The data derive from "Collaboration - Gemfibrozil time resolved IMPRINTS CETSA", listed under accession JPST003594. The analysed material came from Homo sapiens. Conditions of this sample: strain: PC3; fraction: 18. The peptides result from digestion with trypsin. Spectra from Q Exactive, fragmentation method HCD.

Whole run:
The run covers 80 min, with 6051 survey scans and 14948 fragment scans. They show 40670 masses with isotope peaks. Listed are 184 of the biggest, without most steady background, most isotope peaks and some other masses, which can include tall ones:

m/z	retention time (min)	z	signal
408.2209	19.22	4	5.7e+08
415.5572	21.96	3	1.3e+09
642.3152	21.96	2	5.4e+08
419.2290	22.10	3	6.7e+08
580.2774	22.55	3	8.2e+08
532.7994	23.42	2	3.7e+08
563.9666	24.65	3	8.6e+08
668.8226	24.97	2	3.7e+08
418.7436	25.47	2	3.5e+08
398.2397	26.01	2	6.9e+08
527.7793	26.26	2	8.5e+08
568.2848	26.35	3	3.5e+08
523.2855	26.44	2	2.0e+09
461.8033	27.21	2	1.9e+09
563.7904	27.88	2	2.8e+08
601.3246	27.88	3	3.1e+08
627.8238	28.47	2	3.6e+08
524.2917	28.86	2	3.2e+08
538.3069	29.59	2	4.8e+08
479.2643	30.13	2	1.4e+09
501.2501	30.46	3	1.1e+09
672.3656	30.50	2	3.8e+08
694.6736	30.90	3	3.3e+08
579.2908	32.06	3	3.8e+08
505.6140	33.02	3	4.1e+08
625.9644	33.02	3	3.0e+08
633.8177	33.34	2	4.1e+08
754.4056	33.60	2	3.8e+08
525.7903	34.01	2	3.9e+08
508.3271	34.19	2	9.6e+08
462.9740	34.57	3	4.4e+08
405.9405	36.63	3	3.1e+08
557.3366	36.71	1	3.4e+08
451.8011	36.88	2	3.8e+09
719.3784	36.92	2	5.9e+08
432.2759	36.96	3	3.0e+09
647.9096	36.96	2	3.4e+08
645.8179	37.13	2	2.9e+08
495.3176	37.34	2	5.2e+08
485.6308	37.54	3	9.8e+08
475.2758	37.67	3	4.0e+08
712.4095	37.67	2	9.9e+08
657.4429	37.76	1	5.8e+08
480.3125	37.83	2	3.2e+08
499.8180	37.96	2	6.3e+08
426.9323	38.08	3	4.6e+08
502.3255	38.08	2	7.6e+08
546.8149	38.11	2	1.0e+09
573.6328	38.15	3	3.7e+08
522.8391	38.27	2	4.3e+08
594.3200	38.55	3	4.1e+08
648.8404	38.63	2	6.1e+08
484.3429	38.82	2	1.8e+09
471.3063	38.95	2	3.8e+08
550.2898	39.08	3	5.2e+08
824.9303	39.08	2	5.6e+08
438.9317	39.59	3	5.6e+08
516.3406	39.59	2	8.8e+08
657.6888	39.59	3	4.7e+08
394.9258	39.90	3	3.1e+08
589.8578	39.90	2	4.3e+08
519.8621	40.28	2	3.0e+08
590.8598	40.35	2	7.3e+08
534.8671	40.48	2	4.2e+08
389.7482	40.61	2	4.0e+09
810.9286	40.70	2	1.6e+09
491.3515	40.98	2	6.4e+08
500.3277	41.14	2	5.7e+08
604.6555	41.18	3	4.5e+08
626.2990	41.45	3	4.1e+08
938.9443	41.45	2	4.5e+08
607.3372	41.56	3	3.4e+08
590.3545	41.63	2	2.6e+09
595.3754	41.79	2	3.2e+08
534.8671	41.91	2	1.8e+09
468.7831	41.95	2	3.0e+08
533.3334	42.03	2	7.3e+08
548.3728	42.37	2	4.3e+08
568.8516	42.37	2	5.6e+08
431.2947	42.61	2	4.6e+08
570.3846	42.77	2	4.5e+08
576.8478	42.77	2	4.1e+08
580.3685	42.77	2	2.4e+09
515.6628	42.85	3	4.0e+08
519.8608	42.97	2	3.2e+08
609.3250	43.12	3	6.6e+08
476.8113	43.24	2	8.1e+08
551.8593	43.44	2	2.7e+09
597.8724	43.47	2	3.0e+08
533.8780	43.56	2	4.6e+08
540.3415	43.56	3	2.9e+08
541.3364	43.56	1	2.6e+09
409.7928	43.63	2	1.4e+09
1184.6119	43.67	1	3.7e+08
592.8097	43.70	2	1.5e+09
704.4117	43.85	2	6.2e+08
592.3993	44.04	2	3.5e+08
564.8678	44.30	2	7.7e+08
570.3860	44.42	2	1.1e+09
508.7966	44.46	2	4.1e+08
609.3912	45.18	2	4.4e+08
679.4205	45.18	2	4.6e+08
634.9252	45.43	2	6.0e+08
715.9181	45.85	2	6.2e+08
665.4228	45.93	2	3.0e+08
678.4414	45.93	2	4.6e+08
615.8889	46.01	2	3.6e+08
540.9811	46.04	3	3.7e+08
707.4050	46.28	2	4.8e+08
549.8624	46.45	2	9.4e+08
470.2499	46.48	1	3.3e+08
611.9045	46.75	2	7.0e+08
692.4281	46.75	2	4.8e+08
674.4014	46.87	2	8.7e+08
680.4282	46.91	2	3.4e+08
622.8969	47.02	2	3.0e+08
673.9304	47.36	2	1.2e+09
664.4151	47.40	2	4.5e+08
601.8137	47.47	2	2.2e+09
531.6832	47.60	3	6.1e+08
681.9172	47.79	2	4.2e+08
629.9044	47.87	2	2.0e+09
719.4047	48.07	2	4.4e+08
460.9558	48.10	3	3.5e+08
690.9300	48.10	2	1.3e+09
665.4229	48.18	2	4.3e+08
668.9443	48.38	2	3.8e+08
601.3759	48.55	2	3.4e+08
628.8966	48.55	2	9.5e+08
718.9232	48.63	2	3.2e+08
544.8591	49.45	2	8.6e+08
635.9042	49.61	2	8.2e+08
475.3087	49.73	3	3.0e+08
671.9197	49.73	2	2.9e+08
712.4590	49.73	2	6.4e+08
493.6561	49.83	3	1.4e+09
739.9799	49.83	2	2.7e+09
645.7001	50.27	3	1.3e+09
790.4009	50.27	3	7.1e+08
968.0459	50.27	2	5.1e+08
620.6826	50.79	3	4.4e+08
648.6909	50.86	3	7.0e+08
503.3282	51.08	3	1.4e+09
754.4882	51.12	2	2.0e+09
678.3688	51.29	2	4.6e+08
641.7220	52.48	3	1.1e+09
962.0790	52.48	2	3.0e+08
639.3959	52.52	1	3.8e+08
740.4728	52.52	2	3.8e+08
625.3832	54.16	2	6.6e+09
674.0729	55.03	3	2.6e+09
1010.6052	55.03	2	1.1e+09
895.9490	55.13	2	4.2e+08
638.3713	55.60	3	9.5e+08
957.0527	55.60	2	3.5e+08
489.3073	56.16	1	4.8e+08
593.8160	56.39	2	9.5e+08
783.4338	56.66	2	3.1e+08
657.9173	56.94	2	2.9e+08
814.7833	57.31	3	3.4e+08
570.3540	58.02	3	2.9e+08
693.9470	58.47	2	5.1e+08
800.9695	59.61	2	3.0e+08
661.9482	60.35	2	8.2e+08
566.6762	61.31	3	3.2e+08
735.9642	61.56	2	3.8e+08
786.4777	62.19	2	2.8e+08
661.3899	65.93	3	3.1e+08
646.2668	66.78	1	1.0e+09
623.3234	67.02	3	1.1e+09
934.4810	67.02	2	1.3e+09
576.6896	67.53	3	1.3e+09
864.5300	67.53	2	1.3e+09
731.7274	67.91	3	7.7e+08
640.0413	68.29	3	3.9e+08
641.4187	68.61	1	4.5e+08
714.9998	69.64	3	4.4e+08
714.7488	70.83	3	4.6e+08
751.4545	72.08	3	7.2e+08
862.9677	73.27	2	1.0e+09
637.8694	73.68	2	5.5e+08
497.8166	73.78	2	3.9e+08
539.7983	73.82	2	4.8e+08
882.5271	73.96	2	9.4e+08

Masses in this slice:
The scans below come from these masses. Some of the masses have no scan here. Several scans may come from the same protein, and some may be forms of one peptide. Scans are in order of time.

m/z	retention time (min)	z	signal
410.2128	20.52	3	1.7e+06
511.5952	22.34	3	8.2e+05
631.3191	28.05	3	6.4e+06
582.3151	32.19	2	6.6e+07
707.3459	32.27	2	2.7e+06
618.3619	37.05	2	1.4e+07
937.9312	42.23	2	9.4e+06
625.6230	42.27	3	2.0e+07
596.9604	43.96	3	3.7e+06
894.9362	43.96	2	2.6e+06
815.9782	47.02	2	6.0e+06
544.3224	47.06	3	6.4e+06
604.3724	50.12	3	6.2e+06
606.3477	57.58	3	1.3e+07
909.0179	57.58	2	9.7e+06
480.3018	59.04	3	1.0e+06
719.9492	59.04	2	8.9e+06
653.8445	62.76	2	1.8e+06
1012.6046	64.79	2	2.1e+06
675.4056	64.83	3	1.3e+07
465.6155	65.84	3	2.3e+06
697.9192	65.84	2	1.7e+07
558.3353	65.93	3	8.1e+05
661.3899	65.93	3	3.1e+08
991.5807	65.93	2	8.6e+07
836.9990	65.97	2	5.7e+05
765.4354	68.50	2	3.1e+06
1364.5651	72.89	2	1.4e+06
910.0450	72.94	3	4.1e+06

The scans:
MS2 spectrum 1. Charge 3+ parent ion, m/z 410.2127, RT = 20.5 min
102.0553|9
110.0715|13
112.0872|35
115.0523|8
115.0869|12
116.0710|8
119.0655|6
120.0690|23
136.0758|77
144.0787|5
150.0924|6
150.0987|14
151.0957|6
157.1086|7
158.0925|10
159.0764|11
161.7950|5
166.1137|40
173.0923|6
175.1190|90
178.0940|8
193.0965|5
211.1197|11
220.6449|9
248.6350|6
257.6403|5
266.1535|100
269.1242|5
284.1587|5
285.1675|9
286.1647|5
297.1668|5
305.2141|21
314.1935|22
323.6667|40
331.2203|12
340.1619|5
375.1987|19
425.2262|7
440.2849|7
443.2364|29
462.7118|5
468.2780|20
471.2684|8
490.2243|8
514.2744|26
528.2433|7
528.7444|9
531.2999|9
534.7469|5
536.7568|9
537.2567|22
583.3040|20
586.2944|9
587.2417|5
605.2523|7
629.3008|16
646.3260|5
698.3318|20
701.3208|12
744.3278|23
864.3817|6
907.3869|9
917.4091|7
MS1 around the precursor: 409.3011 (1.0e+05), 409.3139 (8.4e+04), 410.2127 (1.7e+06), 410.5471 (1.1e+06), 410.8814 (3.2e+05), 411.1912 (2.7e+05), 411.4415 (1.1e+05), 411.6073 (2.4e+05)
Candidate sequences:
1. (tmtpro)-YDDAERR (confidence 98%)
Protein: Elongation factor 1-delta (EEF1D, P29692)
Peak assignments: 175.1190 is y1, 331.2203 is y2, 166.1137 is y2 2+, 531.2999 is y4, 266.1535 is y4 2+, 646.3260 is y5, 323.6667 is y5 2+, 468.2780 is b1, 583.3040 is b2, 698.3318 is b3, 157.1086 is y1-H2O, 158.0925 is y1-NH3, 314.1935 is y2-NH3, 443.2364 is y3-NH3, 514.2744 is y4-NH3, 257.6403 is y4-NH3 2+, 629.3008 is y5-NH3, 744.3278 is y6-NH3, 440.2849 is a1, 102.0553 is imm E, 112.0872 is imm R-NH3, 136.0758 is imm Y, 305.2141 is whole tag

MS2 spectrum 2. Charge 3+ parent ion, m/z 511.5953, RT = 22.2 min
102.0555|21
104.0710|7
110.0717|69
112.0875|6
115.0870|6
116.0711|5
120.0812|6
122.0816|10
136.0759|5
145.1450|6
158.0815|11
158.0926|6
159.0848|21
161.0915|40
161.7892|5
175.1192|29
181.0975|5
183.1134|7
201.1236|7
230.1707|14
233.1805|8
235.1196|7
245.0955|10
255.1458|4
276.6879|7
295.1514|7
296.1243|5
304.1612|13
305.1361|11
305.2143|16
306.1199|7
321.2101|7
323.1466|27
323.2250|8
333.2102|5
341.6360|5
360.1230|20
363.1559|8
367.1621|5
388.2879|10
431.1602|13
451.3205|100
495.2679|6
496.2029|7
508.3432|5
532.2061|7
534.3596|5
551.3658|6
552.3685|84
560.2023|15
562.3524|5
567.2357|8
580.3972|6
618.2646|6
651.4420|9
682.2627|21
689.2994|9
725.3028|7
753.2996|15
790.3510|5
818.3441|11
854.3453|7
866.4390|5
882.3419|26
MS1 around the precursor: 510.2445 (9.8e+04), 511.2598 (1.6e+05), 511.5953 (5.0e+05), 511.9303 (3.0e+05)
Candidate sequences:
1. ANHPM(ox)DAEVTK(tmtpro) (confidence 98%)
Protein: AP-2 complex subunit alpha-1 (AP2A1, O95782)
Peak assignments: 451.3205 is y1, 552.3685 is y2, 276.6879 is y2 2+, 651.4420 is y3, 323.1466 is b3, 567.2357 is b5, 682.2627 is b6, 341.6360 is b6 2+, 753.2996 is b7, 882.3419 is b8, 534.3596 is y2-H2O, 305.1361 is b3-H2O, 306.1199 is b3-NH3, 618.2646 is b6-CH4SO, 689.2994 is b7-CH4SO, 818.3441 is b8-CH4SO, 158.0926 is a2, 295.1514 is a3, 725.3028 is a7, 854.3453 is a8, 183.1134 is internal VT-H2O, 201.1236 is internal VT, 235.1196 is internal HP, 245.0955 is internal PM(ox), 360.1230 is internal PM(ox)D, 431.1602 is internal PM(ox)DA, 560.2023 is internal PM(ox)DAE, 102.0555 is imm E, 110.0717 is imm H, 305.2143 is whole tag

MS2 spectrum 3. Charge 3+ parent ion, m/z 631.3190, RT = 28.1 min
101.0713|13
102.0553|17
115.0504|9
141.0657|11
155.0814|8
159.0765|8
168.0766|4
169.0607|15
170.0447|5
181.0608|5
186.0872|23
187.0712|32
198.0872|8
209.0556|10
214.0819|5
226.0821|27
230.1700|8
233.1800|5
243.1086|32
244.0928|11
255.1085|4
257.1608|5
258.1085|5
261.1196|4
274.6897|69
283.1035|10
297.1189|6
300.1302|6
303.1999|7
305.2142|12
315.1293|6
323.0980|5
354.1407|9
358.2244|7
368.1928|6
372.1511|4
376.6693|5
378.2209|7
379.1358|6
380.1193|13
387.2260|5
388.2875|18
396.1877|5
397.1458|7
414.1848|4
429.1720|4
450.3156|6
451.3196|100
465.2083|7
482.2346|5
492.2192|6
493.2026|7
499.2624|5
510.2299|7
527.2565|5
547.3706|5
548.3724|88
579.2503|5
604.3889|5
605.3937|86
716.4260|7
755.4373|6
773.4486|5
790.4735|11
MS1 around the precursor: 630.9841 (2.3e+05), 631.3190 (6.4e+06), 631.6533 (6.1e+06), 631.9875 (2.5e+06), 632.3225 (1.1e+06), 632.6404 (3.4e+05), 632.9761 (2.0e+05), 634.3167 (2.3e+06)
Candidate sequences:
1. NQGGGLSSSGAGEGQGPK(tmtpro) (confidence 90%)
Protein: Bifunctional glutamate/proline--tRNA ligase (EPRS1, P07814)
Peak assignments: 451.3196 is y1, 548.3724 is y2, 274.6897 is y2 2+, 605.3937 is y3, 303.1999 is y3 2+, 790.4735 is y5, 243.1086 is b2, 300.1302 is b3, 527.2565 is b6, 716.4260 is y4-NH3, 773.4486 is y5-NH3, 387.2260 is y5-NH3 2+, 226.0821 is b2-NH3, 283.1035 is b3-NH3, 397.1458 is b5-NH3, 510.2299 is b6-NH3, 499.2624 is a6, 115.0504 is internal GG, 155.0814 is internal GP, 159.0765 is internal GE-CO, 169.0607 is internal GE-H2O, 186.0872 is internal QG, 187.0712 is internal GE, 244.0928 is internal GEG, 258.1085 is internal AGE, 297.1189 is internal EGQ-H2O, 315.1293 is internal EGQ, 372.1511 is internal GEGQ, 101.0713 is imm Q, 102.0553 is imm E, 305.2142 is whole tag

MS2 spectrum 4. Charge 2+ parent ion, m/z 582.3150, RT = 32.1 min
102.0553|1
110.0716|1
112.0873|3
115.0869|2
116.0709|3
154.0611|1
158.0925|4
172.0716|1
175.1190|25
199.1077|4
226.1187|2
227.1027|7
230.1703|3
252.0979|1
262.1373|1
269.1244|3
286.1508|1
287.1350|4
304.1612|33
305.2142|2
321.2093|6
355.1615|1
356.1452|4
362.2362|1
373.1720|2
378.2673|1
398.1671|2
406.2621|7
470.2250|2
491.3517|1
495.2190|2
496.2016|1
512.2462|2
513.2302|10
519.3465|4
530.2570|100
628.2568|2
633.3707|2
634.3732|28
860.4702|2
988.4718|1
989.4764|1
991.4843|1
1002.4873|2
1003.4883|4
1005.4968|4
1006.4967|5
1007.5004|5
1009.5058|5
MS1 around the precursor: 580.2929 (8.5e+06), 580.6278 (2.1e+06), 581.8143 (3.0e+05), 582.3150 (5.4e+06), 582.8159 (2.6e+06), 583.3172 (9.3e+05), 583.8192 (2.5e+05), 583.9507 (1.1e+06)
Candidate sequences:
1. (tmtpro)-TIDPEER (confidence 95%)
Protein: Calpain-2 catalytic subunit (CAPN2, P17655)
Peak assignments: 175.1190 is y1, 304.1612 is y2, 530.2570 is y4, 406.2621 is b1, 519.3465 is b2, 634.3732 is b3, 860.4702 is b5, 158.0925 is y1-NH3, 286.1508 is y2-H2O, 287.1350 is y2-NH3, 512.2462 is y4-H2O, 513.2302 is y4-NH3, 628.2568 is y5-NH3, 378.2673 is a1, 491.3517 is a2, 199.1077 is internal PE-CO, 227.1027 is internal PE, 356.1452 is internal PEE, 102.0553 is imm E, 112.0873 is imm R-NH3, 305.2142 is whole tag

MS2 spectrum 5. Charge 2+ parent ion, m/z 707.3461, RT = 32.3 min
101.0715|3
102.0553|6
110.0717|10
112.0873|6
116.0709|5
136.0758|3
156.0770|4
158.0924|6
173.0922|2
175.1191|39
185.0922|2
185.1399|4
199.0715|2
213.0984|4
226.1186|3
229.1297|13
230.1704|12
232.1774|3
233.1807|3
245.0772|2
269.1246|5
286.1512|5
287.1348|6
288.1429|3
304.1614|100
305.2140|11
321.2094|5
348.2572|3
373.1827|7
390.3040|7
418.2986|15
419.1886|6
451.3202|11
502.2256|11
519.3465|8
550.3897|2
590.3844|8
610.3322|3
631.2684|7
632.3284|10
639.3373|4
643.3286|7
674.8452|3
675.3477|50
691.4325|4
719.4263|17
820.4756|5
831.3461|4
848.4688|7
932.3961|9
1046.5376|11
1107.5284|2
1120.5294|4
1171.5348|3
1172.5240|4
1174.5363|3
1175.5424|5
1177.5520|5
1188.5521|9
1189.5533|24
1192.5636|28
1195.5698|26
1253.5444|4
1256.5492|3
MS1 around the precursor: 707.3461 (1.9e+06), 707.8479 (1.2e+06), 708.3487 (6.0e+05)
Candidate sequences:
1. (tmtpro)-LTAEEM(ox)DER (confidence 99%)
Protein: Ras GTPase-activating-like protein IQGAP1 (IQGAP1, P46940)
Peak assignments: 175.1191 is y1, 304.1614 is y2, 419.1886 is y3, 418.2986 is b1, 519.3465 is b2, 590.3844 is b3, 719.4263 is b4, 848.4688 is b5, 158.0924 is y1-NH3, 286.1512 is y2-H2O, 287.1348 is y2-NH3, 502.2256 is y4-CH4SO, 631.2684 is y5-CH4SO, 831.3461 is y7-CH4SO, 932.3961 is y8-CH4SO, 1046.5376 is b7-CH4SO, 390.3040 is a1, 691.4325 is a4, 820.4756 is a5, 675.3477 is parent-CH4SO 2+, 102.0553 is imm E, 112.0873 is imm R-NH3, 305.2140 is whole tag

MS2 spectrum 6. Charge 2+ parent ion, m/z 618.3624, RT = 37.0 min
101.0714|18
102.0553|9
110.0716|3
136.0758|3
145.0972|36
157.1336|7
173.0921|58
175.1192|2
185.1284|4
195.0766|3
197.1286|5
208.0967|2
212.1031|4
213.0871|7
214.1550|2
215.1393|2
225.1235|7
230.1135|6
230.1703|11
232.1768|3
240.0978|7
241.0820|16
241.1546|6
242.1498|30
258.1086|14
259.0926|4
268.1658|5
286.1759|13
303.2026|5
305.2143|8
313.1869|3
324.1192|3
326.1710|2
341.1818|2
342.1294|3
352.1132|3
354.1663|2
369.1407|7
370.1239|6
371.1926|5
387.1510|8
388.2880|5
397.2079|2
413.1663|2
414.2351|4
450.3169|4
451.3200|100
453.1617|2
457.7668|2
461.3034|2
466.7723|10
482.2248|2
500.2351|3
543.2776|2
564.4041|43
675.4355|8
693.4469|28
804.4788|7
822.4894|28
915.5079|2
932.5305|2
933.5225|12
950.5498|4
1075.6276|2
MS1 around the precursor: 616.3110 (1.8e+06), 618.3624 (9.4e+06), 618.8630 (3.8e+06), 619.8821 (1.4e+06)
Candidate sequences:
1. TALQEEIK(tmtpro) (confidence 99%)
Protein: Ras GTPase-activating-like protein IQGAP1 (IQGAP1, P46940) (or a close relative)
Peak assignments: 451.3200 is y1, 564.4041 is y2, 693.4469 is y3, 822.4894 is y4, 950.5498 is y5, 173.0921 is b2, 286.1759 is b3, 414.2351 is b4, 543.2776 is b5, 675.4355 is y3-H2O, 804.4788 is y4-H2O, 932.5305 is y5-H2O, 933.5225 is y5-NH3, 466.7723 is y5-H2O 2+, 268.1658 is b3-H2O, 397.2079 is b4-NH3, 145.0972 is a2, 157.1336 is internal AL-CO, 185.1284 is internal AL, 214.1550 is internal LQ-CO, 230.1135 is internal QE-CO, 240.0978 is internal QE-H2O, 241.0820 is internal EE-H2O, 242.1498 is internal LQ, 258.1086 is internal QE, 259.0926 is internal EE, 313.1869 is internal ALQ, 369.1407 is internal QEE-H2O, 371.1926 is internal LQE, 387.1510 is internal QEE, 500.2351 is internal LQEE, 101.0714 is imm Q, 102.0553 is imm E, 305.2143 is whole tag

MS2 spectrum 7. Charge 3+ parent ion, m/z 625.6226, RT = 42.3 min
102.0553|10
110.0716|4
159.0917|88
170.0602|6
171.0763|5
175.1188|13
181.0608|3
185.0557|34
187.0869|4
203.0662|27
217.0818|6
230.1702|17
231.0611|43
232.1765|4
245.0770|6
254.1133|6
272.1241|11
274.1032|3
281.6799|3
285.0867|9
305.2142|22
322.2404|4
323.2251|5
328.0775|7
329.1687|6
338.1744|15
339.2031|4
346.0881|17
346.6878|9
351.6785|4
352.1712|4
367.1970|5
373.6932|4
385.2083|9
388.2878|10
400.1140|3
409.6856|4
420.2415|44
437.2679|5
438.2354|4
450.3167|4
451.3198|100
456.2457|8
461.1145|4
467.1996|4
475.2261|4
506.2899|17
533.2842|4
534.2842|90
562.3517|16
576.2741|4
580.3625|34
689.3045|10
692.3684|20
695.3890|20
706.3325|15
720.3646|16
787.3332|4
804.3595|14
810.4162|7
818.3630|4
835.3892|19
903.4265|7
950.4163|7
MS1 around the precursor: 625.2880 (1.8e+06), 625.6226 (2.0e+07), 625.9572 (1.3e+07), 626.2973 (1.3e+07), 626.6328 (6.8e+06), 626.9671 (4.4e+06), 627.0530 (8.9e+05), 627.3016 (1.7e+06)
Candidate sequences:
1. (tmtpro)-DNWDDDDDEK(tmtpro) (confidence 99%)
Protein: Eukaryotic translation initiation factor 3 subunit J (EIF3J, O75822)
Peak assignments: 451.3198 is y1, 580.3625 is y2, 695.3890 is y3, 810.4162 is y4, 420.2415 is b1, 534.2842 is b2, 720.3646 is b3, 835.3892 is b4, 950.4163 is b5, 562.3517 is y2-H2O, 281.6799 is y2-H2O 2+, 818.3630 is b4-NH3, 506.2899 is a2, 692.3684 is a3, 203.0662 is internal DD-CO, 217.0818 is internal DE-CO, 231.0611 is internal DD, 245.0770 is internal DE, 346.0881 is internal DDD, 461.1145 is internal DDDD, 102.0553 is imm E, 159.0917 is imm W, 305.2142 is whole tag

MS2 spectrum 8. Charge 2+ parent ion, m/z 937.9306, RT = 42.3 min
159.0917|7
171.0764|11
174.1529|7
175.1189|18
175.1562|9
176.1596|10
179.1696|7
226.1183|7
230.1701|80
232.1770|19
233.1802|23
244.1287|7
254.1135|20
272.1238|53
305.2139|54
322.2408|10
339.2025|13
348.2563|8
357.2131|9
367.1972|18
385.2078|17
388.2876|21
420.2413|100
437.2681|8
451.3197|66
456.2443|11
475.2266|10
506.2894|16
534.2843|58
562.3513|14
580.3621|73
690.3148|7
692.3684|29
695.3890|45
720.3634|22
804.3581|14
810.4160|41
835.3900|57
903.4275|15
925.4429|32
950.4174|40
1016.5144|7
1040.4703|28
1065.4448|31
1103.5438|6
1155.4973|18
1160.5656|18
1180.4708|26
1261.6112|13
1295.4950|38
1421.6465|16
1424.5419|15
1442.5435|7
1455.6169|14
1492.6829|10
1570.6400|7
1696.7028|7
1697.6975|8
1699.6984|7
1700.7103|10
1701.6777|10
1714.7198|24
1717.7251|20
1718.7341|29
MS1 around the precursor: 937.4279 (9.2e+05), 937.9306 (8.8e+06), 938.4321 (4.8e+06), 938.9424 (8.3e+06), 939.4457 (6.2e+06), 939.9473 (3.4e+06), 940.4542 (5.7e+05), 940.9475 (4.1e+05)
Same neutral mass as scan 7, at another charge and at about the same time. The peaks in common include scan 7's b2, b3, b4, b5, y1, y2, y3 and y4.
Candidate sequences:
1. (tmtpro)-DNWDDDDDEK(tmtpro) (confidence 99%)
Protein: Eukaryotic translation initiation factor 3 subunit J (EIF3J, O75822)
Peak assignments: 451.3197 is y1, 580.3621 is y2, 695.3890 is y3, 810.4160 is y4, 925.4429 is y5, 1040.4703 is y6, 1155.4973 is y7, 1455.6169 is y9, 420.2413 is b1, 534.2843 is b2, 720.3634 is b3, 835.3900 is b4, 950.4174 is b5, 1065.4448 is b6, 1180.4708 is b7, 1295.4950 is b8, 1424.5419 is b9, 562.3513 is y2-H2O, 506.2894 is a2, 692.3684 is a3, 159.0917 is imm W, 305.2139 is whole tag

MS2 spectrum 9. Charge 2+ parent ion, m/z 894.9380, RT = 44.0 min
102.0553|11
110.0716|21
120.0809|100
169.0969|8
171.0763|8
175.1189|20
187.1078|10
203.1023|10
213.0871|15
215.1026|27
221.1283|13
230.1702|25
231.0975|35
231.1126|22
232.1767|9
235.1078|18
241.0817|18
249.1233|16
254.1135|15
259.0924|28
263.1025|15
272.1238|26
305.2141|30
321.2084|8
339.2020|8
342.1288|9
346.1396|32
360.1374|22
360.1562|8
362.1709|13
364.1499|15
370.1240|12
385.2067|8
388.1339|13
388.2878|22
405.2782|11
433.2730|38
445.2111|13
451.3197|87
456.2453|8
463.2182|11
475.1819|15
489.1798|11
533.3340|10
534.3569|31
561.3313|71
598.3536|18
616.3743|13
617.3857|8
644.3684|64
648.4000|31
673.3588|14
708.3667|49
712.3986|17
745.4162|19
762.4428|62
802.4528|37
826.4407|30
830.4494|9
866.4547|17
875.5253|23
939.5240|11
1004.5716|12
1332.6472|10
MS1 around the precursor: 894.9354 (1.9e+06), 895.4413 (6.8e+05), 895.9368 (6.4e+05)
Candidate sequences:
1. VDFTEEEINNM(ox)K(tmtpro) (confidence 99%)
Protein: Ras GTPase-activating-like protein IQGAP1 (IQGAP1, P46940)
Peak assignments: 451.3197 is y1, 598.3536 is y2, 712.3986 is y3, 826.4407 is y4, 939.5240 is y5, 215.1026 is b2, 362.1709 is b3, 463.2182 is b4, 534.3569 is y2-CH4SO, 648.4000 is y3-CH4SO, 762.4428 is y4-CH4SO, 875.5253 is y5-CH4SO, 1004.5716 is y6-CH4SO, 445.2111 is b4-H2O, 187.1078 is a2, 342.1288 is internal TEE-H2O, 346.1396 is internal DFT-H2O, 360.1374 is internal TEE, 364.1499 is internal DFT, 370.1240 is internal EEE-H2O, 388.1339 is internal EEE, 489.1798 is internal TEEE, 102.0553 is imm E, 120.0809 is imm F, 305.2141 is whole tag

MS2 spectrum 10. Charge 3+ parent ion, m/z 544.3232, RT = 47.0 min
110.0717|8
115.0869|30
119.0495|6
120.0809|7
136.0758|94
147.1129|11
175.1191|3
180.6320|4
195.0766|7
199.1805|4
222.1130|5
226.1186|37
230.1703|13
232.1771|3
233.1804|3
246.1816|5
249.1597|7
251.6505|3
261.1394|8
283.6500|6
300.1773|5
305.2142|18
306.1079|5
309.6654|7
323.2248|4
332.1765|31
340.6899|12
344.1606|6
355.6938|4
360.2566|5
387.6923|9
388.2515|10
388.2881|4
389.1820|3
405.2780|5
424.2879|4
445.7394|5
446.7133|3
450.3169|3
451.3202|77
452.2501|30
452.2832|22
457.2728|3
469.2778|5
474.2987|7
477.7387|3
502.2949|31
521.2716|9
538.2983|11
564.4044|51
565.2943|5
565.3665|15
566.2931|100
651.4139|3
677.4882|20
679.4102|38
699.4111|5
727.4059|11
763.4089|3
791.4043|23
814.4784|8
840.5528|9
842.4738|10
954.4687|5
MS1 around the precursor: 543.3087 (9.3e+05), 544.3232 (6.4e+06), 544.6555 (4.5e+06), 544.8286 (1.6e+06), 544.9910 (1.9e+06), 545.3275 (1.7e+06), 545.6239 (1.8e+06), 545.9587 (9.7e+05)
Candidate sequences:
1. (tmtpro)-M(ox)NPQYLIK(tmtpro) (confidence 99%)
Protein: Calpain-2 catalytic subunit (CAPN2, P17655)
Peak assignments: 451.3202 is y1, 564.4044 is y2, 677.4882 is y3, 840.5528 is y4, 452.2501 is b1, 566.2931 is b2, 791.4043 is b4, 954.4687 is b5, 502.2949 is b2-CH4SO, 727.4059 is b4-CH4SO, 538.2983 is a2, 763.4089 is a4, 226.1186 is internal PQ, 389.1820 is internal PQY, 136.0758 is imm Y, 305.2142 is whole tag

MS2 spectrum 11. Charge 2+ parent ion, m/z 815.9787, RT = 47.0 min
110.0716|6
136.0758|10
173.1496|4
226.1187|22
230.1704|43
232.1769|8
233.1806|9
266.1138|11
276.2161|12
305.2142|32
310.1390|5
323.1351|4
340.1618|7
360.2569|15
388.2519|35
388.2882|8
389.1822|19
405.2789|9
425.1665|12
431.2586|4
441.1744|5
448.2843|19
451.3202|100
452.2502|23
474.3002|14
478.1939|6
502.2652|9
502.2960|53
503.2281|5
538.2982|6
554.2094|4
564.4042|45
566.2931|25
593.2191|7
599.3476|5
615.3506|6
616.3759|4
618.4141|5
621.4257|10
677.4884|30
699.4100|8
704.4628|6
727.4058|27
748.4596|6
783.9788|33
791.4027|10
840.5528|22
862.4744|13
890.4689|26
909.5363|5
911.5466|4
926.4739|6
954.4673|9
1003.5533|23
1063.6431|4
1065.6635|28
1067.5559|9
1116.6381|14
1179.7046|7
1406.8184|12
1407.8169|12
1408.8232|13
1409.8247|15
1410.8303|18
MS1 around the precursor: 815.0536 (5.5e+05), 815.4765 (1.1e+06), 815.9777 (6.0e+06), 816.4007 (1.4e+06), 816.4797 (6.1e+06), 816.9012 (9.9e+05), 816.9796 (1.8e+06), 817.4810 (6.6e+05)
The same neutral mass as scan 10, in a different charge state and at about the same time. Shared peaks include scan 10's b1, b2, b4, b5, y1, y2, y3 and y4.
Candidate sequences:
1. (tmtpro)-M(ox)NPQYLIK(tmtpro) (confidence 99%)
Protein: Calpain-2 catalytic subunit (CAPN2, P17655)
Peak assignments: 451.3202 is y1, 564.4042 is y2, 677.4884 is y3, 840.5528 is y4, 1065.6635 is y6, 1179.7046 is y7, 452.2502 is b1, 566.2931 is b2, 791.4027 is b4, 954.4673 is b5, 1067.5559 is b6, 502.2960 is b2-CH4SO, 599.3476 is b3-CH4SO, 727.4058 is b4-CH4SO, 890.4689 is b5-CH4SO, 1003.5533 is b6-CH4SO, 1116.6381 is b7-CH4SO, 538.2982 is a2, 926.4739 is a5, 783.9788 is parent-CH4SO 2+, 340.1618 is internal NPQ, 389.1822 is internal PQY, 502.2652 is internal PQYL, 503.2281 is internal NPQY, 615.3506 is internal PQYLI, 136.0758 is imm Y, 305.2142 is whole tag

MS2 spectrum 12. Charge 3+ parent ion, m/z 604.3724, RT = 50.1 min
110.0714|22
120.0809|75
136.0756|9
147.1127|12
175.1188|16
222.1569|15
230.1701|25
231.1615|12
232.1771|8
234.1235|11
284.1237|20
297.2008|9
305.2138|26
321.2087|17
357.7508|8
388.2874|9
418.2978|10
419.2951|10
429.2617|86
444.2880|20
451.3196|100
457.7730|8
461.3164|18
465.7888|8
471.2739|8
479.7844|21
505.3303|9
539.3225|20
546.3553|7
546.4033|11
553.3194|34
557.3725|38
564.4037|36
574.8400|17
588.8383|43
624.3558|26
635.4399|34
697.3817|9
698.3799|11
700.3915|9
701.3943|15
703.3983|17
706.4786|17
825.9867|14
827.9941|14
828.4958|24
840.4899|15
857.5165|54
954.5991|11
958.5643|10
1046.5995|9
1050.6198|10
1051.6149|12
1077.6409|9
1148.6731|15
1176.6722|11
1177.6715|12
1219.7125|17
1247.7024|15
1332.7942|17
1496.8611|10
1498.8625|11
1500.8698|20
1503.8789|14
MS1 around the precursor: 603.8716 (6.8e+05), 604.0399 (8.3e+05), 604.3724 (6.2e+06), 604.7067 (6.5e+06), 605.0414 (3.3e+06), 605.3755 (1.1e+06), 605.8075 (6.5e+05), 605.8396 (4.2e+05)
Candidate sequences:
1. (tmtpro)-RIPADTFAALK(tmtpro) (confidence 99%)
Protein: Ras GTPase-activating-like protein IQGAP1 (IQGAP1, P46940)
Peak assignments: 451.3196 is y1, 564.4037 is y2, 635.4399 is y3, 706.4786 is y4, 954.5991 is y6, 461.3164 is b1, 231.1615 is b1 2+, 857.5165 is b5, 429.2617 is b5 2+, 958.5643 is b6, 479.7844 is b6 2+, 553.3194 is b7 2+, 1176.6722 is b8, 588.8383 is b8 2+, 1247.7024 is b9, 624.3558 is b9 2+, 1051.6149 is y7-H2O, 1332.7942 is y10-H2O, 557.3725 is b2-NH3, 840.4899 is b5-NH3, 471.2739 is b6-NH3 2+, 546.4033 is a2, 1148.6731 is a8, 1219.7125 is a9, 284.1237 is internal PAD, 120.0809 is imm F, 305.2138 is whole tag, 1177.6715 is b8 iso1

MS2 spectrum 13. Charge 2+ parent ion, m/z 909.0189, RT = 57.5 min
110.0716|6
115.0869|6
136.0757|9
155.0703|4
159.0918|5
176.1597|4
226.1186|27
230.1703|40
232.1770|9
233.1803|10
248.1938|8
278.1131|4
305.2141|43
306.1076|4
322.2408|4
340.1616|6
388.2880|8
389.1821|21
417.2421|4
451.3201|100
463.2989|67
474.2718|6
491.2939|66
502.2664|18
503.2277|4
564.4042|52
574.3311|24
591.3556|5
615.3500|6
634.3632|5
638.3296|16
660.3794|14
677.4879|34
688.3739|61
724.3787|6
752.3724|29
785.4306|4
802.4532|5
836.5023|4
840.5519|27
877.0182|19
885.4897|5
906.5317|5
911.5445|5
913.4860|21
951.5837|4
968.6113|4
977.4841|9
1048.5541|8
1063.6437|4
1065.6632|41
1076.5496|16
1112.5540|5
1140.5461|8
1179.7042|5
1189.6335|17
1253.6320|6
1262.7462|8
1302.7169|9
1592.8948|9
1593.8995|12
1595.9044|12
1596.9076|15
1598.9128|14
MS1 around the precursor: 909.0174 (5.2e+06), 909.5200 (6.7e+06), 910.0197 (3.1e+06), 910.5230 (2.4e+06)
Against scan 10, this peptide measures about 186.08 Da heavier. Recurring here: scan 10's y1, y2, y3 and y4. Moved by the same mass: scan 10's b1 to 638.3296 (b2 here), b2 to 752.3724 (b3 here), b4 to 977.4841 (b5 here), b5 to 1140.5461 (b6 here).
Candidate sequences:
1. (tmtpro)-WM(ox)NPQYLIK(tmtpro) (confidence 99%)
Protein: Calpain-2 catalytic subunit (CAPN2, P17655)
Peak assignments: 451.3201 is y1, 564.4042 is y2, 677.4879 is y3, 840.5519 is y4, 968.6113 is y5, 1065.6632 is y6, 1179.7042 is y7, 491.2939 is b1, 638.3296 is b2, 752.3724 is b3, 977.4841 is b5, 1140.5461 is b6, 1253.6320 is b7, 951.5837 is y5-NH3, 1262.7462 is y8-CH4SO, 574.3311 is b2-CH4SO, 688.3739 is b3-CH4SO, 785.4306 is b4-CH4SO, 913.4860 is b5-CH4SO, 1076.5496 is b6-CH4SO, 1189.6335 is b7-CH4SO, 1302.7169 is b8-CH4SO, 463.2989 is a1, 724.3787 is a3, 1112.5540 is a6, 877.0182 is parent-CH4SO 2+, 226.1186 is internal PQ, 340.1616 is internal NPQ, 389.1821 is internal PQY, 502.2664 is internal PQYL, 503.2277 is internal NPQY, 615.3500 is internal PQYLI, 136.0757 is imm Y, 159.0918 is imm W, 305.2141 is whole tag

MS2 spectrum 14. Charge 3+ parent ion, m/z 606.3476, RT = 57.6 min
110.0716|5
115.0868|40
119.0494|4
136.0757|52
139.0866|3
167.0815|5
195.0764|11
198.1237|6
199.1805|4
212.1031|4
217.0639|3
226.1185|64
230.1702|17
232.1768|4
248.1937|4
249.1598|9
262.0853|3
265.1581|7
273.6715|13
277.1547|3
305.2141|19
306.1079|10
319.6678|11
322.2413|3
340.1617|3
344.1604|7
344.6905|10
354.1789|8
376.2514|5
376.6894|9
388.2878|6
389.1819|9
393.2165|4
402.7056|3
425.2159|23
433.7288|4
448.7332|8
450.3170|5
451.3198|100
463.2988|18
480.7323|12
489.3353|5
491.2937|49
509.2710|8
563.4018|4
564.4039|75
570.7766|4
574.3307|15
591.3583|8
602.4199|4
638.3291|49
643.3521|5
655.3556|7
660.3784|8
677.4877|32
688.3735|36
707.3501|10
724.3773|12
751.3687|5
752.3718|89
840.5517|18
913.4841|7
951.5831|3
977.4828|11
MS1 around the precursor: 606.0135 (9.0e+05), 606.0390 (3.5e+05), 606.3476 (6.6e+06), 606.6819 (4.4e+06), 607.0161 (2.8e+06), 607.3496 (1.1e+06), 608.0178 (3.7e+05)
Same neutral mass as scan 13, at another charge and at about the same time. Recurring here: scan 13's b1, b2, b3, b5, y1, y2, y3 and y4.
Candidate sequences:
1. (tmtpro)-WM(ox)NPQYLIK(tmtpro) (confidence 99%)
Protein: Calpain-2 catalytic subunit (CAPN2, P17655)
Peak assignments: 451.3198 is y1, 564.4039 is y2, 677.4877 is y3, 840.5517 is y4, 491.2937 is b1, 638.3291 is b2, 752.3718 is b3, 977.4828 is b5, 951.5831 is y5-NH3, 655.3556 is y8-NH3 2+, 574.3307 is b2-CH4SO, 688.3735 is b3-CH4SO, 913.4841 is b5-CH4SO, 463.2988 is a1, 724.3773 is a3, 198.1237 is internal PQ-CO, 212.1031 is internal NP, 226.1185 is internal PQ, 249.1598 is internal YL-CO, 262.0853 is internal M(ox)N, 277.1547 is internal YL, 340.1617 is internal NPQ, 389.1819 is internal PQY, 136.0757 is imm Y, 305.2141 is whole tag

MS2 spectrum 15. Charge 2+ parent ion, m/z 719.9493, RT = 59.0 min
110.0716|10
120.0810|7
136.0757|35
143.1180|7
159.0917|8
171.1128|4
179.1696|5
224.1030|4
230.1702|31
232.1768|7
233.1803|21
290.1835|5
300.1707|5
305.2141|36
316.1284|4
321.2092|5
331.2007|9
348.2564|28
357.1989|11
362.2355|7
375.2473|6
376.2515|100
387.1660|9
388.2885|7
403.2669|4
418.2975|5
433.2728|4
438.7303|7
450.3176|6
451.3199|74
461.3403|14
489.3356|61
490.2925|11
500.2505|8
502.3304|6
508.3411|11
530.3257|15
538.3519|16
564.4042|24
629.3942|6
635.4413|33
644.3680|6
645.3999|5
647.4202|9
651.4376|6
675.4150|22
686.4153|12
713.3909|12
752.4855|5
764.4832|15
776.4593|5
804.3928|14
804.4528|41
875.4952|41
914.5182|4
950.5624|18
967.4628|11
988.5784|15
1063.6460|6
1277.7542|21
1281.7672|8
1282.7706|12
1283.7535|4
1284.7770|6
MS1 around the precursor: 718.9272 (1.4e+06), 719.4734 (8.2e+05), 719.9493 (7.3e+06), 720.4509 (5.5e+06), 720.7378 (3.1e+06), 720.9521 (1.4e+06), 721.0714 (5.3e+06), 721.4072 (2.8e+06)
Candidate sequences:
1. (tmtpro)-AIWEAIK(tmtpro) (confidence 99%)
Protein: Bifunctional glutamate/proline--tRNA ligase (EPRS1, P07814)
Peak assignments: 451.3199 is y1, 564.4042 is y2, 635.4413 is y3, 764.4832 is y4, 950.5624 is y5, 1063.6460 is y6, 376.2515 is b1, 489.3356 is b2, 675.4150 is b3, 804.4528 is b4, 875.4952 is b5, 988.5784 is b6, 348.2564 is a1, 461.3403 is a2, 647.4202 is a3, 776.4593 is a4, 300.1707 is internal IW, 316.1284 is internal WE, 387.1660 is internal WEA, 500.2505 is internal IWEA, 159.0917 is imm W, 305.2141 is whole tag

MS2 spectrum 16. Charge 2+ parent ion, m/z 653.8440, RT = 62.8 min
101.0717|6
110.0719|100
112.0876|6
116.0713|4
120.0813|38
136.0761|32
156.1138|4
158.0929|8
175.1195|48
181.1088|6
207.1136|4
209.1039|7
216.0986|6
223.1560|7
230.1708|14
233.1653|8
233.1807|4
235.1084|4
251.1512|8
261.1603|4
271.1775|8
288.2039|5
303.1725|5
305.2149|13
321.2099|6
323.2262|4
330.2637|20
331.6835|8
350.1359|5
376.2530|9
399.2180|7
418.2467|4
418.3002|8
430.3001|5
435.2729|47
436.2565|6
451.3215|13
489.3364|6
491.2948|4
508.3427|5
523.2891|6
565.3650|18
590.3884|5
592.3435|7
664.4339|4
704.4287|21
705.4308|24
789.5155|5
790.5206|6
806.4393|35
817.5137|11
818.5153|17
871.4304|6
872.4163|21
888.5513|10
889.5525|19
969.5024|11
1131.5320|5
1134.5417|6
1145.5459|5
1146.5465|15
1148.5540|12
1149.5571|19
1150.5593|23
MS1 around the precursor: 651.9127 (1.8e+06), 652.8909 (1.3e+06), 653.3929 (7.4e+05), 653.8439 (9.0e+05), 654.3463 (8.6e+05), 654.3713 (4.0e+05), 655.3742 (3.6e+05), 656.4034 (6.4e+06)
Candidate sequences:
1. (tmtpro)-MSFSDFLR (confidence 98%)
Protein: Calpain-2 catalytic subunit (CAPN2, P17655)
Peak assignments: 175.1195 is y1, 288.2039 is y2, 435.2729 is y3, 871.4304 is y7, 436.2565 is b1, 523.2891 is b2, 872.4163 is b5, 158.0929 is y1-NH3, 271.1775 is y2-NH3, 418.2467 is y3-NH3, 350.1359 is internal FSD, 112.0876 is imm R-NH3, 120.0813 is imm F, 305.2149 is whole tag

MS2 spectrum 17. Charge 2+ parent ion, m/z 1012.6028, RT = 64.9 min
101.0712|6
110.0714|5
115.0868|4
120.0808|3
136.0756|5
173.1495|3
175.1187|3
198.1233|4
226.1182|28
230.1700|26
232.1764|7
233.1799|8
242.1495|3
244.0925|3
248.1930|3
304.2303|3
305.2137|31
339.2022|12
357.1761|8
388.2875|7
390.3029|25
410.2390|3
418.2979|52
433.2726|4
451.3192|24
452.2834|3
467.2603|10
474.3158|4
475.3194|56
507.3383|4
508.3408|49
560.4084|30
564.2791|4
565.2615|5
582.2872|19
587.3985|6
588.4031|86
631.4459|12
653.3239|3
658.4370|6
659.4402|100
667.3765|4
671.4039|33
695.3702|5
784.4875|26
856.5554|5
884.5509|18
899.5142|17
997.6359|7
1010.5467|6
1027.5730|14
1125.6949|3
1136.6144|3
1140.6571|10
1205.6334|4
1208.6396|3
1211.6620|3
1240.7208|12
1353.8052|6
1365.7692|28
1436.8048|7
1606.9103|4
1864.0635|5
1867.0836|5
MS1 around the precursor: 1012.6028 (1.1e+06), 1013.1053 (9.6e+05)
Candidate sequences:
1. (tmtpro)-LGLAPQIQDLYGK(tmtpro) (confidence 99%)
Protein: Ras GTPase-activating-like protein IQGAP1 (IQGAP1, P46940)
Peak assignments: 451.3192 is y1, 508.3408 is y2, 671.4039 is y3, 784.4875 is y4, 899.5142 is y5, 1027.5730 is y6, 1140.6571 is y7, 1365.7692 is y9, 1436.8048 is y10, 1606.9103 is y12, 418.2979 is b1, 475.3194 is b2, 588.4031 is b3, 659.4402 is b4, 884.5509 is b6, 997.6359 is b7, 1125.6949 is b8, 1240.7208 is b9, 1353.8052 is b10, 1010.5467 is y6-NH3, 390.3029 is a1, 560.4084 is a3, 631.4459 is a4, 856.5554 is a6, 198.1233 is internal PQ-CO, 226.1182 is internal PQ, 242.1495 is internal QI, 244.0925 is internal QD, 339.2022 is internal PQI, 357.1761 is internal IQD, 410.2390 is internal LAPQ, 467.2603 is internal PQIQ, 582.2872 is internal PQIQD, 695.3702 is internal PQIQDL, 101.0712 is imm Q, 136.0756 is imm Y, 305.2137 is whole tag

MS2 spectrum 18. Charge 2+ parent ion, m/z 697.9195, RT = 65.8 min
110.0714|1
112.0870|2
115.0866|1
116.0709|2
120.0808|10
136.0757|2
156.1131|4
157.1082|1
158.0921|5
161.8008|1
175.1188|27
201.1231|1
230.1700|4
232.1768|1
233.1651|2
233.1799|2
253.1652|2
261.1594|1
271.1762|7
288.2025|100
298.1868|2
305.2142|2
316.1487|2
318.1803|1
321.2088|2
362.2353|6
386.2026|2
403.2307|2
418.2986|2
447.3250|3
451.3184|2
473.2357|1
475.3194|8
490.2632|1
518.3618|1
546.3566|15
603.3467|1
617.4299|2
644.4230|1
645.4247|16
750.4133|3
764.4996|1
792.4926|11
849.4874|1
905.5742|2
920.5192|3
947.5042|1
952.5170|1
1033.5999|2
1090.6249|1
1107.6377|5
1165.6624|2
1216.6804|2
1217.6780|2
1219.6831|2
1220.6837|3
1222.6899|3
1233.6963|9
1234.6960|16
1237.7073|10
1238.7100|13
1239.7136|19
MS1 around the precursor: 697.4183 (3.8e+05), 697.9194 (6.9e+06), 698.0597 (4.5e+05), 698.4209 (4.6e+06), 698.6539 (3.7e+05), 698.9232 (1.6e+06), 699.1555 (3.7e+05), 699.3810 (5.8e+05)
Candidate sequences:
1. (tmtpro)-GLAVFISDIR (confidence 99%)
Protein: AP-2 complex subunit alpha-1 (AP2A1, O95782) (or a close relative)
Peak assignments: 175.1188 is y1, 288.2025 is y2, 403.2307 is y3, 490.2632 is y4, 603.3467 is y5, 750.4133 is y6, 849.4874 is y7, 920.5192 is y8, 1033.5999 is y9, 362.2353 is b1, 475.3194 is b2, 546.3566 is b3, 645.4247 is b4, 792.4926 is b5, 905.5742 is b6, 1107.6377 is b8, 157.1082 is y1-H2O, 158.0921 is y1-NH3, 271.1762 is y2-NH3, 386.2026 is y3-NH3, 473.2357 is y4-NH3, 447.3250 is a2, 518.3618 is a3, 617.4299 is a4, 764.4996 is a5, 201.1231 is internal IS, 233.1651 is internal FI-CO, 261.1594 is internal FI, 316.1487 is internal ISD, 318.1803 is internal AVF, 112.0870 is imm R-NH3, 120.0808 is imm F, 305.2142 is whole tag

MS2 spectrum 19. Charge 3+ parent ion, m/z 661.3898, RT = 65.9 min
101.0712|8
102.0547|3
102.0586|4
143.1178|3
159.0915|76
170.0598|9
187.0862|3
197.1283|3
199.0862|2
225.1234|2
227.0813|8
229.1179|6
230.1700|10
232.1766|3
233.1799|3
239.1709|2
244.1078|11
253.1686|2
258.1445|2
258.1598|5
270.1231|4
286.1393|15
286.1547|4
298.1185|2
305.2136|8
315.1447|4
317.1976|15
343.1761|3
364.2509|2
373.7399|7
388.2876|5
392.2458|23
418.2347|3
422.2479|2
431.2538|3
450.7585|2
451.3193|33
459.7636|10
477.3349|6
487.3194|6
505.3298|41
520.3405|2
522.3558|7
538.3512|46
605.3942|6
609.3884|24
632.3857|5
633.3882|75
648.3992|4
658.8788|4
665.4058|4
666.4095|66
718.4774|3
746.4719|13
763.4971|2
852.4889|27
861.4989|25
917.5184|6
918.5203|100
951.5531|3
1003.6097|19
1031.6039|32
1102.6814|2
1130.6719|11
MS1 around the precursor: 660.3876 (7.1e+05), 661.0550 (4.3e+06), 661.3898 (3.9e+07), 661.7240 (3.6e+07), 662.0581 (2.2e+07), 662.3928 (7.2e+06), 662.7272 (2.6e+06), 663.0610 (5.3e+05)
Candidate sequences:
1. (tmtpro)-SIQLDGLVWGASK(tmtpro) (confidence 99%)
Protein: Elongation factor 1-delta (EEF1D, P29692)
Peak assignments: 451.3193 is y1, 538.3512 is y2, 609.3884 is y3, 666.4095 is y4, 852.4889 is y5, 951.5531 is y6, 392.2458 is b1, 505.3298 is b2, 633.3882 is b3, 746.4719 is b4, 861.4989 is b5, 918.5203 is b6, 1031.6039 is b7, 1130.6719 is b8, 520.3405 is y2-H2O, 648.3992 is y4-H2O, 418.2347 is y5-NH3 2+, 487.3194 is b2-H2O, 364.2509 is a1, 477.3349 is a2, 605.3942 is a3, 718.4774 is a4, 1003.6097 is a7, 1102.6814 is a8, 229.1179 is internal LD, 244.1078 is internal WG, 258.1598 is internal VW-CO, 286.1393 is internal LDG, 286.1547 is internal VW, 315.1447 is internal WGA, 343.1761 is internal VWG, 101.0712 is imm Q, 159.0915 is imm W, 305.2136 is whole tag

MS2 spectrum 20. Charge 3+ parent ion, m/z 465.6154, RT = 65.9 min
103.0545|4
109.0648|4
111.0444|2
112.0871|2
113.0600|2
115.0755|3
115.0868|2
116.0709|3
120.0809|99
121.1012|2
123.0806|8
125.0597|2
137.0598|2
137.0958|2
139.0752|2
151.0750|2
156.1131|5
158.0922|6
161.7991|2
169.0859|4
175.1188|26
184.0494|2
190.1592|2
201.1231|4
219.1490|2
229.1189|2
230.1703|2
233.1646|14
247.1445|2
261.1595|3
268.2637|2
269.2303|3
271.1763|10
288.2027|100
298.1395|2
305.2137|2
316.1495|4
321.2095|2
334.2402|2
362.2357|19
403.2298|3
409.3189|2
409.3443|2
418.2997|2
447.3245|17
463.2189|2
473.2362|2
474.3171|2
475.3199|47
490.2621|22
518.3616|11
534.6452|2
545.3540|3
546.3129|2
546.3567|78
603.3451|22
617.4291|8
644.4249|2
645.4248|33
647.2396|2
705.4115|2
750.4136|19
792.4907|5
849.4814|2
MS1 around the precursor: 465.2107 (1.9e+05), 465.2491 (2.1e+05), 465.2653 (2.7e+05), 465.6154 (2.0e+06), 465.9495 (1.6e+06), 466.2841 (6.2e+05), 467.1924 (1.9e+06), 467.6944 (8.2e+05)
Same neutral mass as scan 18, in a different charge state and at about the same time. Recurring here: that scan's b5, y1, y2, y3, y4, y5, y6 and y7.
Candidate sequences:
1. (tmtpro)-GLAVFISDIR (confidence 99%)
Protein: AP-2 complex subunit alpha-1 (AP2A1, O95782) (or a close relative)
Peak assignments: 175.1188 is y1, 288.2027 is y2, 403.2298 is y3, 490.2621 is y4, 603.3451 is y5, 750.4136 is y6, 849.4814 is y7, 362.2357 is b1, 475.3199 is b2, 546.3567 is b3, 645.4248 is b4, 792.4907 is b5, 158.0922 is y1-NH3, 271.1763 is y2-NH3, 473.2362 is y4-NH3, 334.2402 is a1, 447.3245 is a2, 518.3616 is a3, 617.4291 is a4, 201.1231 is internal IS, 219.1490 is internal VF-CO, 229.1189 is internal DI, 233.1646 is internal FI-CO, 247.1445 is internal VF, 261.1595 is internal FI, 298.1395 is internal ISD-H2O, 316.1495 is internal ISD, 463.2189 is internal FISD, 112.0871 is imm R-NH3, 120.0809 is imm F, 305.2137 is whole tag

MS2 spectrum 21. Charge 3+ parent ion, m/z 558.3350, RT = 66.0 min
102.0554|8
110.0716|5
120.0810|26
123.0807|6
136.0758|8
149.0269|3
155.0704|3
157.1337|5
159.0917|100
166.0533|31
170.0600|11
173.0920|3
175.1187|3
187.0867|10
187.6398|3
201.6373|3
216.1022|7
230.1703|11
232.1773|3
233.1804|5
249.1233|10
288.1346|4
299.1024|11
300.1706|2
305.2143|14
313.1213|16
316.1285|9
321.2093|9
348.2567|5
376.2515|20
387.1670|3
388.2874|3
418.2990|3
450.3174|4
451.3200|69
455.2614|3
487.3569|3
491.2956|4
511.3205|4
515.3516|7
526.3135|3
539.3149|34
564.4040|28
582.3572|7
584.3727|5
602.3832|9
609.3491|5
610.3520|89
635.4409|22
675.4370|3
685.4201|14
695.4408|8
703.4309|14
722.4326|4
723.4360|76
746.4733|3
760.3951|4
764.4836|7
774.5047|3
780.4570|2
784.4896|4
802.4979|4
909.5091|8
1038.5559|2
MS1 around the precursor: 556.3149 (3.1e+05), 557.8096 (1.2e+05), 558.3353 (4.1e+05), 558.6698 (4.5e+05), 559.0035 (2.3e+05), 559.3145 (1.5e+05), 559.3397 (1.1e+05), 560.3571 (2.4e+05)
Relative to scan 15, this peptide measures about 234.10 Da heavier. The peaks in common include scan 15's b1, y1, y2, y3 and y4. Moved by the same mass: that scan's b2 to 723.4360 (b4 here), b3 to 909.5091 (b5 here), b4 to 1038.5559 (b6 here).
Candidate sequences:
1. (tmtpro)-AYAIWEAIK(tmtpro) (confidence 99%)
Protein: Bifunctional glutamate/proline--tRNA ligase (EPRS1, P07814)
Peak assignments: 451.3200 is y1, 564.4040 is y2, 635.4409 is y3, 764.4836 is y4, 376.2515 is b1, 539.3149 is b2, 610.3520 is b3, 723.4360 is b4, 909.5091 is b5, 1038.5559 is b6, 746.4733 is y4-H2O, 348.2567 is a1, 511.3205 is a2, 582.3572 is a3, 695.4408 is a4, 288.1346 is internal WE-CO, 300.1706 is internal IW, 316.1285 is internal WE, 387.1670 is internal WEA, 102.0554 is imm E, 136.0758 is imm Y, 159.0917 is imm W, 305.2143 is whole tag

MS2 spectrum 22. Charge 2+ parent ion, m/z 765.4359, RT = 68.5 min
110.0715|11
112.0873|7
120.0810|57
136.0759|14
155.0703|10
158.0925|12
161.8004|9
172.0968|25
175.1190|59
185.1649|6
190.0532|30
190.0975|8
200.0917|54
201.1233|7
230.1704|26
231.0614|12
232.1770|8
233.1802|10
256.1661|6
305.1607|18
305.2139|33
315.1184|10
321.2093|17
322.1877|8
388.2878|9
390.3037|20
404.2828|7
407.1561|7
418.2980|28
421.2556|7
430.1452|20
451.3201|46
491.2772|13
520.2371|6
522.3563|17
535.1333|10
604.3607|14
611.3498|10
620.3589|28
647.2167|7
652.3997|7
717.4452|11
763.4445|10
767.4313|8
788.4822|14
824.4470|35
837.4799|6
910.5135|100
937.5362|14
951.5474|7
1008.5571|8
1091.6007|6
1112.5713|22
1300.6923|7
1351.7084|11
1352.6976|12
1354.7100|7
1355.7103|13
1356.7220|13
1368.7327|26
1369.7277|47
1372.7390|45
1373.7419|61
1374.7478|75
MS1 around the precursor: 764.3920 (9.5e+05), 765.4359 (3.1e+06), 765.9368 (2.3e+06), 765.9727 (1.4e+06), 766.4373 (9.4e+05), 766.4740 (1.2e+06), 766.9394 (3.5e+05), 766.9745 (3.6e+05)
Candidate sequences:
1. (tmtpro)-ISDFGLATVFR (confidence 99%)
Protein: Serine/threonine-protein kinase Chk1 (CHEK1, O14757)
Peak assignments: 175.1190 is y1, 322.1877 is y2, 421.2556 is y3, 763.4445 is y7, 910.5135 is y8, 1112.5713 is y10, 418.2980 is b1, 620.3589 is b3, 767.4313 is b4, 824.4470 is b5, 937.5362 is b6, 158.0925 is y1-NH3, 305.1607 is y2-NH3, 1091.6007 is b8-H2O, 390.3037 is a1, 407.1561 is internal SDFG, 112.0873 is imm R-NH3, 120.0810 is imm F, 305.2139 is whole tag

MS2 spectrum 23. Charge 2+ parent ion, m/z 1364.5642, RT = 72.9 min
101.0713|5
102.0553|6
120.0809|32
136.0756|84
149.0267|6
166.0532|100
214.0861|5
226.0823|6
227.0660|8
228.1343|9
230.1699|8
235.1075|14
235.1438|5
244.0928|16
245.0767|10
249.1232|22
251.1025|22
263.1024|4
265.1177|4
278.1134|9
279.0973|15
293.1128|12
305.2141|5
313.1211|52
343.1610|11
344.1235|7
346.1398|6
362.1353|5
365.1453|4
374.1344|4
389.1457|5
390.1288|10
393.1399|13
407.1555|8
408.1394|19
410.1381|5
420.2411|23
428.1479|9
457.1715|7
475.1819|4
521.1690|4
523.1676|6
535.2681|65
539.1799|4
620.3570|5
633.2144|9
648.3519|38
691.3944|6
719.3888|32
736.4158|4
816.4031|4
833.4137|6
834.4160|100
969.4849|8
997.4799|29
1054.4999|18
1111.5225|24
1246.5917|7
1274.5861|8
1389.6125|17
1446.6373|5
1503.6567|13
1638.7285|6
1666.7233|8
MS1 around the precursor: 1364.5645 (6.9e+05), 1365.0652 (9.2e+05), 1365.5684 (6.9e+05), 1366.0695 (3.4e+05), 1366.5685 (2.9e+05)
Candidate sequences:
1. (tmtpro)-DDLADYGGYDGGYVQDYEDFM(ox) (confidence 99%)
Protein: Eukaryotic translation initiation factor 3 subunit J (EIF3J, O75822)
Peak assignments: 166.0532 is y1, 313.1211 is y2, 428.1479 is y3, 420.2411 is b1, 535.2681 is b2, 648.3519 is b3, 719.3888 is b4, 834.4160 is b5, 997.4799 is b6, 1054.4999 is b7, 1111.5225 is b8, 1274.5861 is b9, 1389.6125 is b10, 1446.6373 is b11, 1503.6567 is b12, 1666.7233 is b13, 249.1232 is y2-CH4SO, 410.1381 is y3-H2O, 539.1799 is y4-H2O, 816.4031 is b5-H2O, 620.3570 is a3, 691.3944 is a4, 969.4849 is a6, 1246.5917 is a9, 1638.7285 is a13, 227.0660 is internal ED-H2O, 228.1343 is internal VQ, 235.1075 is internal DF-CO, 244.0928 is internal QD, 245.0767 is internal ED, 251.1025 is internal DY-CO, 263.1024 is internal DF, 265.1177 is internal YE-CO, 278.1134 is internal YGG, 279.0973 is internal DY, 293.1128 is internal YE, 343.1610 is internal VQD, 390.1288 is internal DYE-H2O, 393.1399 is internal DYGG, 407.1555 is internal QDY, 408.1394 is internal DYE, 523.1676 is internal DYED, 101.0713 is imm Q, 102.0553 is imm E, 120.0809 is imm F, 136.0756 is imm Y, 305.2141 is whole tag

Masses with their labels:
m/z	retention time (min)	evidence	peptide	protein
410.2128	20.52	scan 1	(tmtpro)-YDDAERR	EEF1D
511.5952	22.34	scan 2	ANHPM(ox)DAEVTK(tmtpro)	AP2A1
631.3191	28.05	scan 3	NQGGGLSSSGAGEGQGPK(tmtpro)	EPRS1
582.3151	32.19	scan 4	(tmtpro)-TIDPEER	CAPN2
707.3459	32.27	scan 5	(tmtpro)-LTAEEM(ox)DER	IQGAP1
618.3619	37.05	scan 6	TALQEEIK(tmtpro)	IQGAP1 (or a close relative)
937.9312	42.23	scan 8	(tmtpro)-DNWDDDDDEK(tmtpro)	EIF3J
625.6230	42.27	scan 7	(tmtpro)-DNWDDDDDEK(tmtpro)	EIF3J
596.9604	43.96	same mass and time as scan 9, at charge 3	VDFTEEEINNM(ox)K(tmtpro)	IQGAP1
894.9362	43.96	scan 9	VDFTEEEINNM(ox)K(tmtpro)	IQGAP1
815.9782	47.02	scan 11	(tmtpro)-M(ox)NPQYLIK(tmtpro)	CAPN2
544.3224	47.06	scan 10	(tmtpro)-M(ox)NPQYLIK(tmtpro)	CAPN2
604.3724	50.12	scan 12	(tmtpro)-RIPADTFAALK(tmtpro)	IQGAP1
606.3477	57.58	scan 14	(tmtpro)-WM(ox)NPQYLIK(tmtpro)	CAPN2
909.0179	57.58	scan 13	(tmtpro)-WM(ox)NPQYLIK(tmtpro)	CAPN2
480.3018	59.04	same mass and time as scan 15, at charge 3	(tmtpro)-AIWEAIK(tmtpro)	EPRS1
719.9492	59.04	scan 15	(tmtpro)-AIWEAIK(tmtpro)	EPRS1
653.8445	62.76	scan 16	(tmtpro)-MSFSDFLR	CAPN2
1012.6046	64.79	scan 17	(tmtpro)-LGLAPQIQDLYGK(tmtpro)	IQGAP1
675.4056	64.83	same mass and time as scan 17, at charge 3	(tmtpro)-LGLAPQIQDLYGK(tmtpro)	IQGAP1
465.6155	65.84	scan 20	(tmtpro)-GLAVFISDIR	AP2A1 (or a close relative)
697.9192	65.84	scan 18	(tmtpro)-GLAVFISDIR	AP2A1 (or a close relative)
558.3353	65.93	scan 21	(tmtpro)-AYAIWEAIK(tmtpro)	EPRS1
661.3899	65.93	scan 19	(tmtpro)-SIQLDGLVWGASK(tmtpro)	EEF1D
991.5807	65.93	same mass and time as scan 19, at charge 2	(tmtpro)-SIQLDGLVWGASK(tmtpro)	EEF1D
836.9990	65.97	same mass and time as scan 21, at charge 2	(tmtpro)-AYAIWEAIK(tmtpro)	EPRS1
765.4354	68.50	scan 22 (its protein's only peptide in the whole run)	(tmtpro)-ISDFGLATVFR	CHEK1 (rests on one peptide)
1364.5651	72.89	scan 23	(tmtpro)-DDLADYGGYDGGYVQDYEDFM(ox)	EIF3J
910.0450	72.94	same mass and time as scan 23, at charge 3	(tmtpro)-DDLADYGGYDGGYVQDYEDFM(ox)	EIF3J

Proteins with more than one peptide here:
- Scans 1 and 19: 2 peptides of Elongation factor 1-delta (EEF1D, P29692). These scans cover residues 18-24 and 220-232 of its 281 residues.
- Scans 2, 18 and 20: 2 peptides of AP-2 complex subunit alpha-1 (AP2A1, O95782). These scans cover residues 12-21 and 895-905 of its 977 residues. 1 of the peptides could also come from a close relative.
- Scans 3, 15 and 21: 3 peptides of Bifunctional glutamate/proline--tRNA ligase (EPRS1, P07814). These scans cover residues 992-1009 and 1053-1061 of its 1512 residues.
- Scans 4, 10, 11, 13, 14 and 16: 4 peptides of Calpain-2 catalytic subunit (CAPN2, P17655). These scans cover residues 306-312, 326-333 and 382-390 of its 700 residues.
- Scans 5, 6, 9, 12 and 17: 5 peptides of Ras GTPase-activating-like protein IQGAP1 (IQGAP1, P46940). These scans cover residues 26-34, 162-186, 231-241 and 1028-1035 of its 1657 residues. 1 of the peptides could also come from a close relative.
- Scans 7, 8 and 23: 2 peptides of Eukaryotic translation initiation factor 3 subunit J (EIF3J, O75822). These scans cover residues 50-59 and 238-258 of its 258 residues.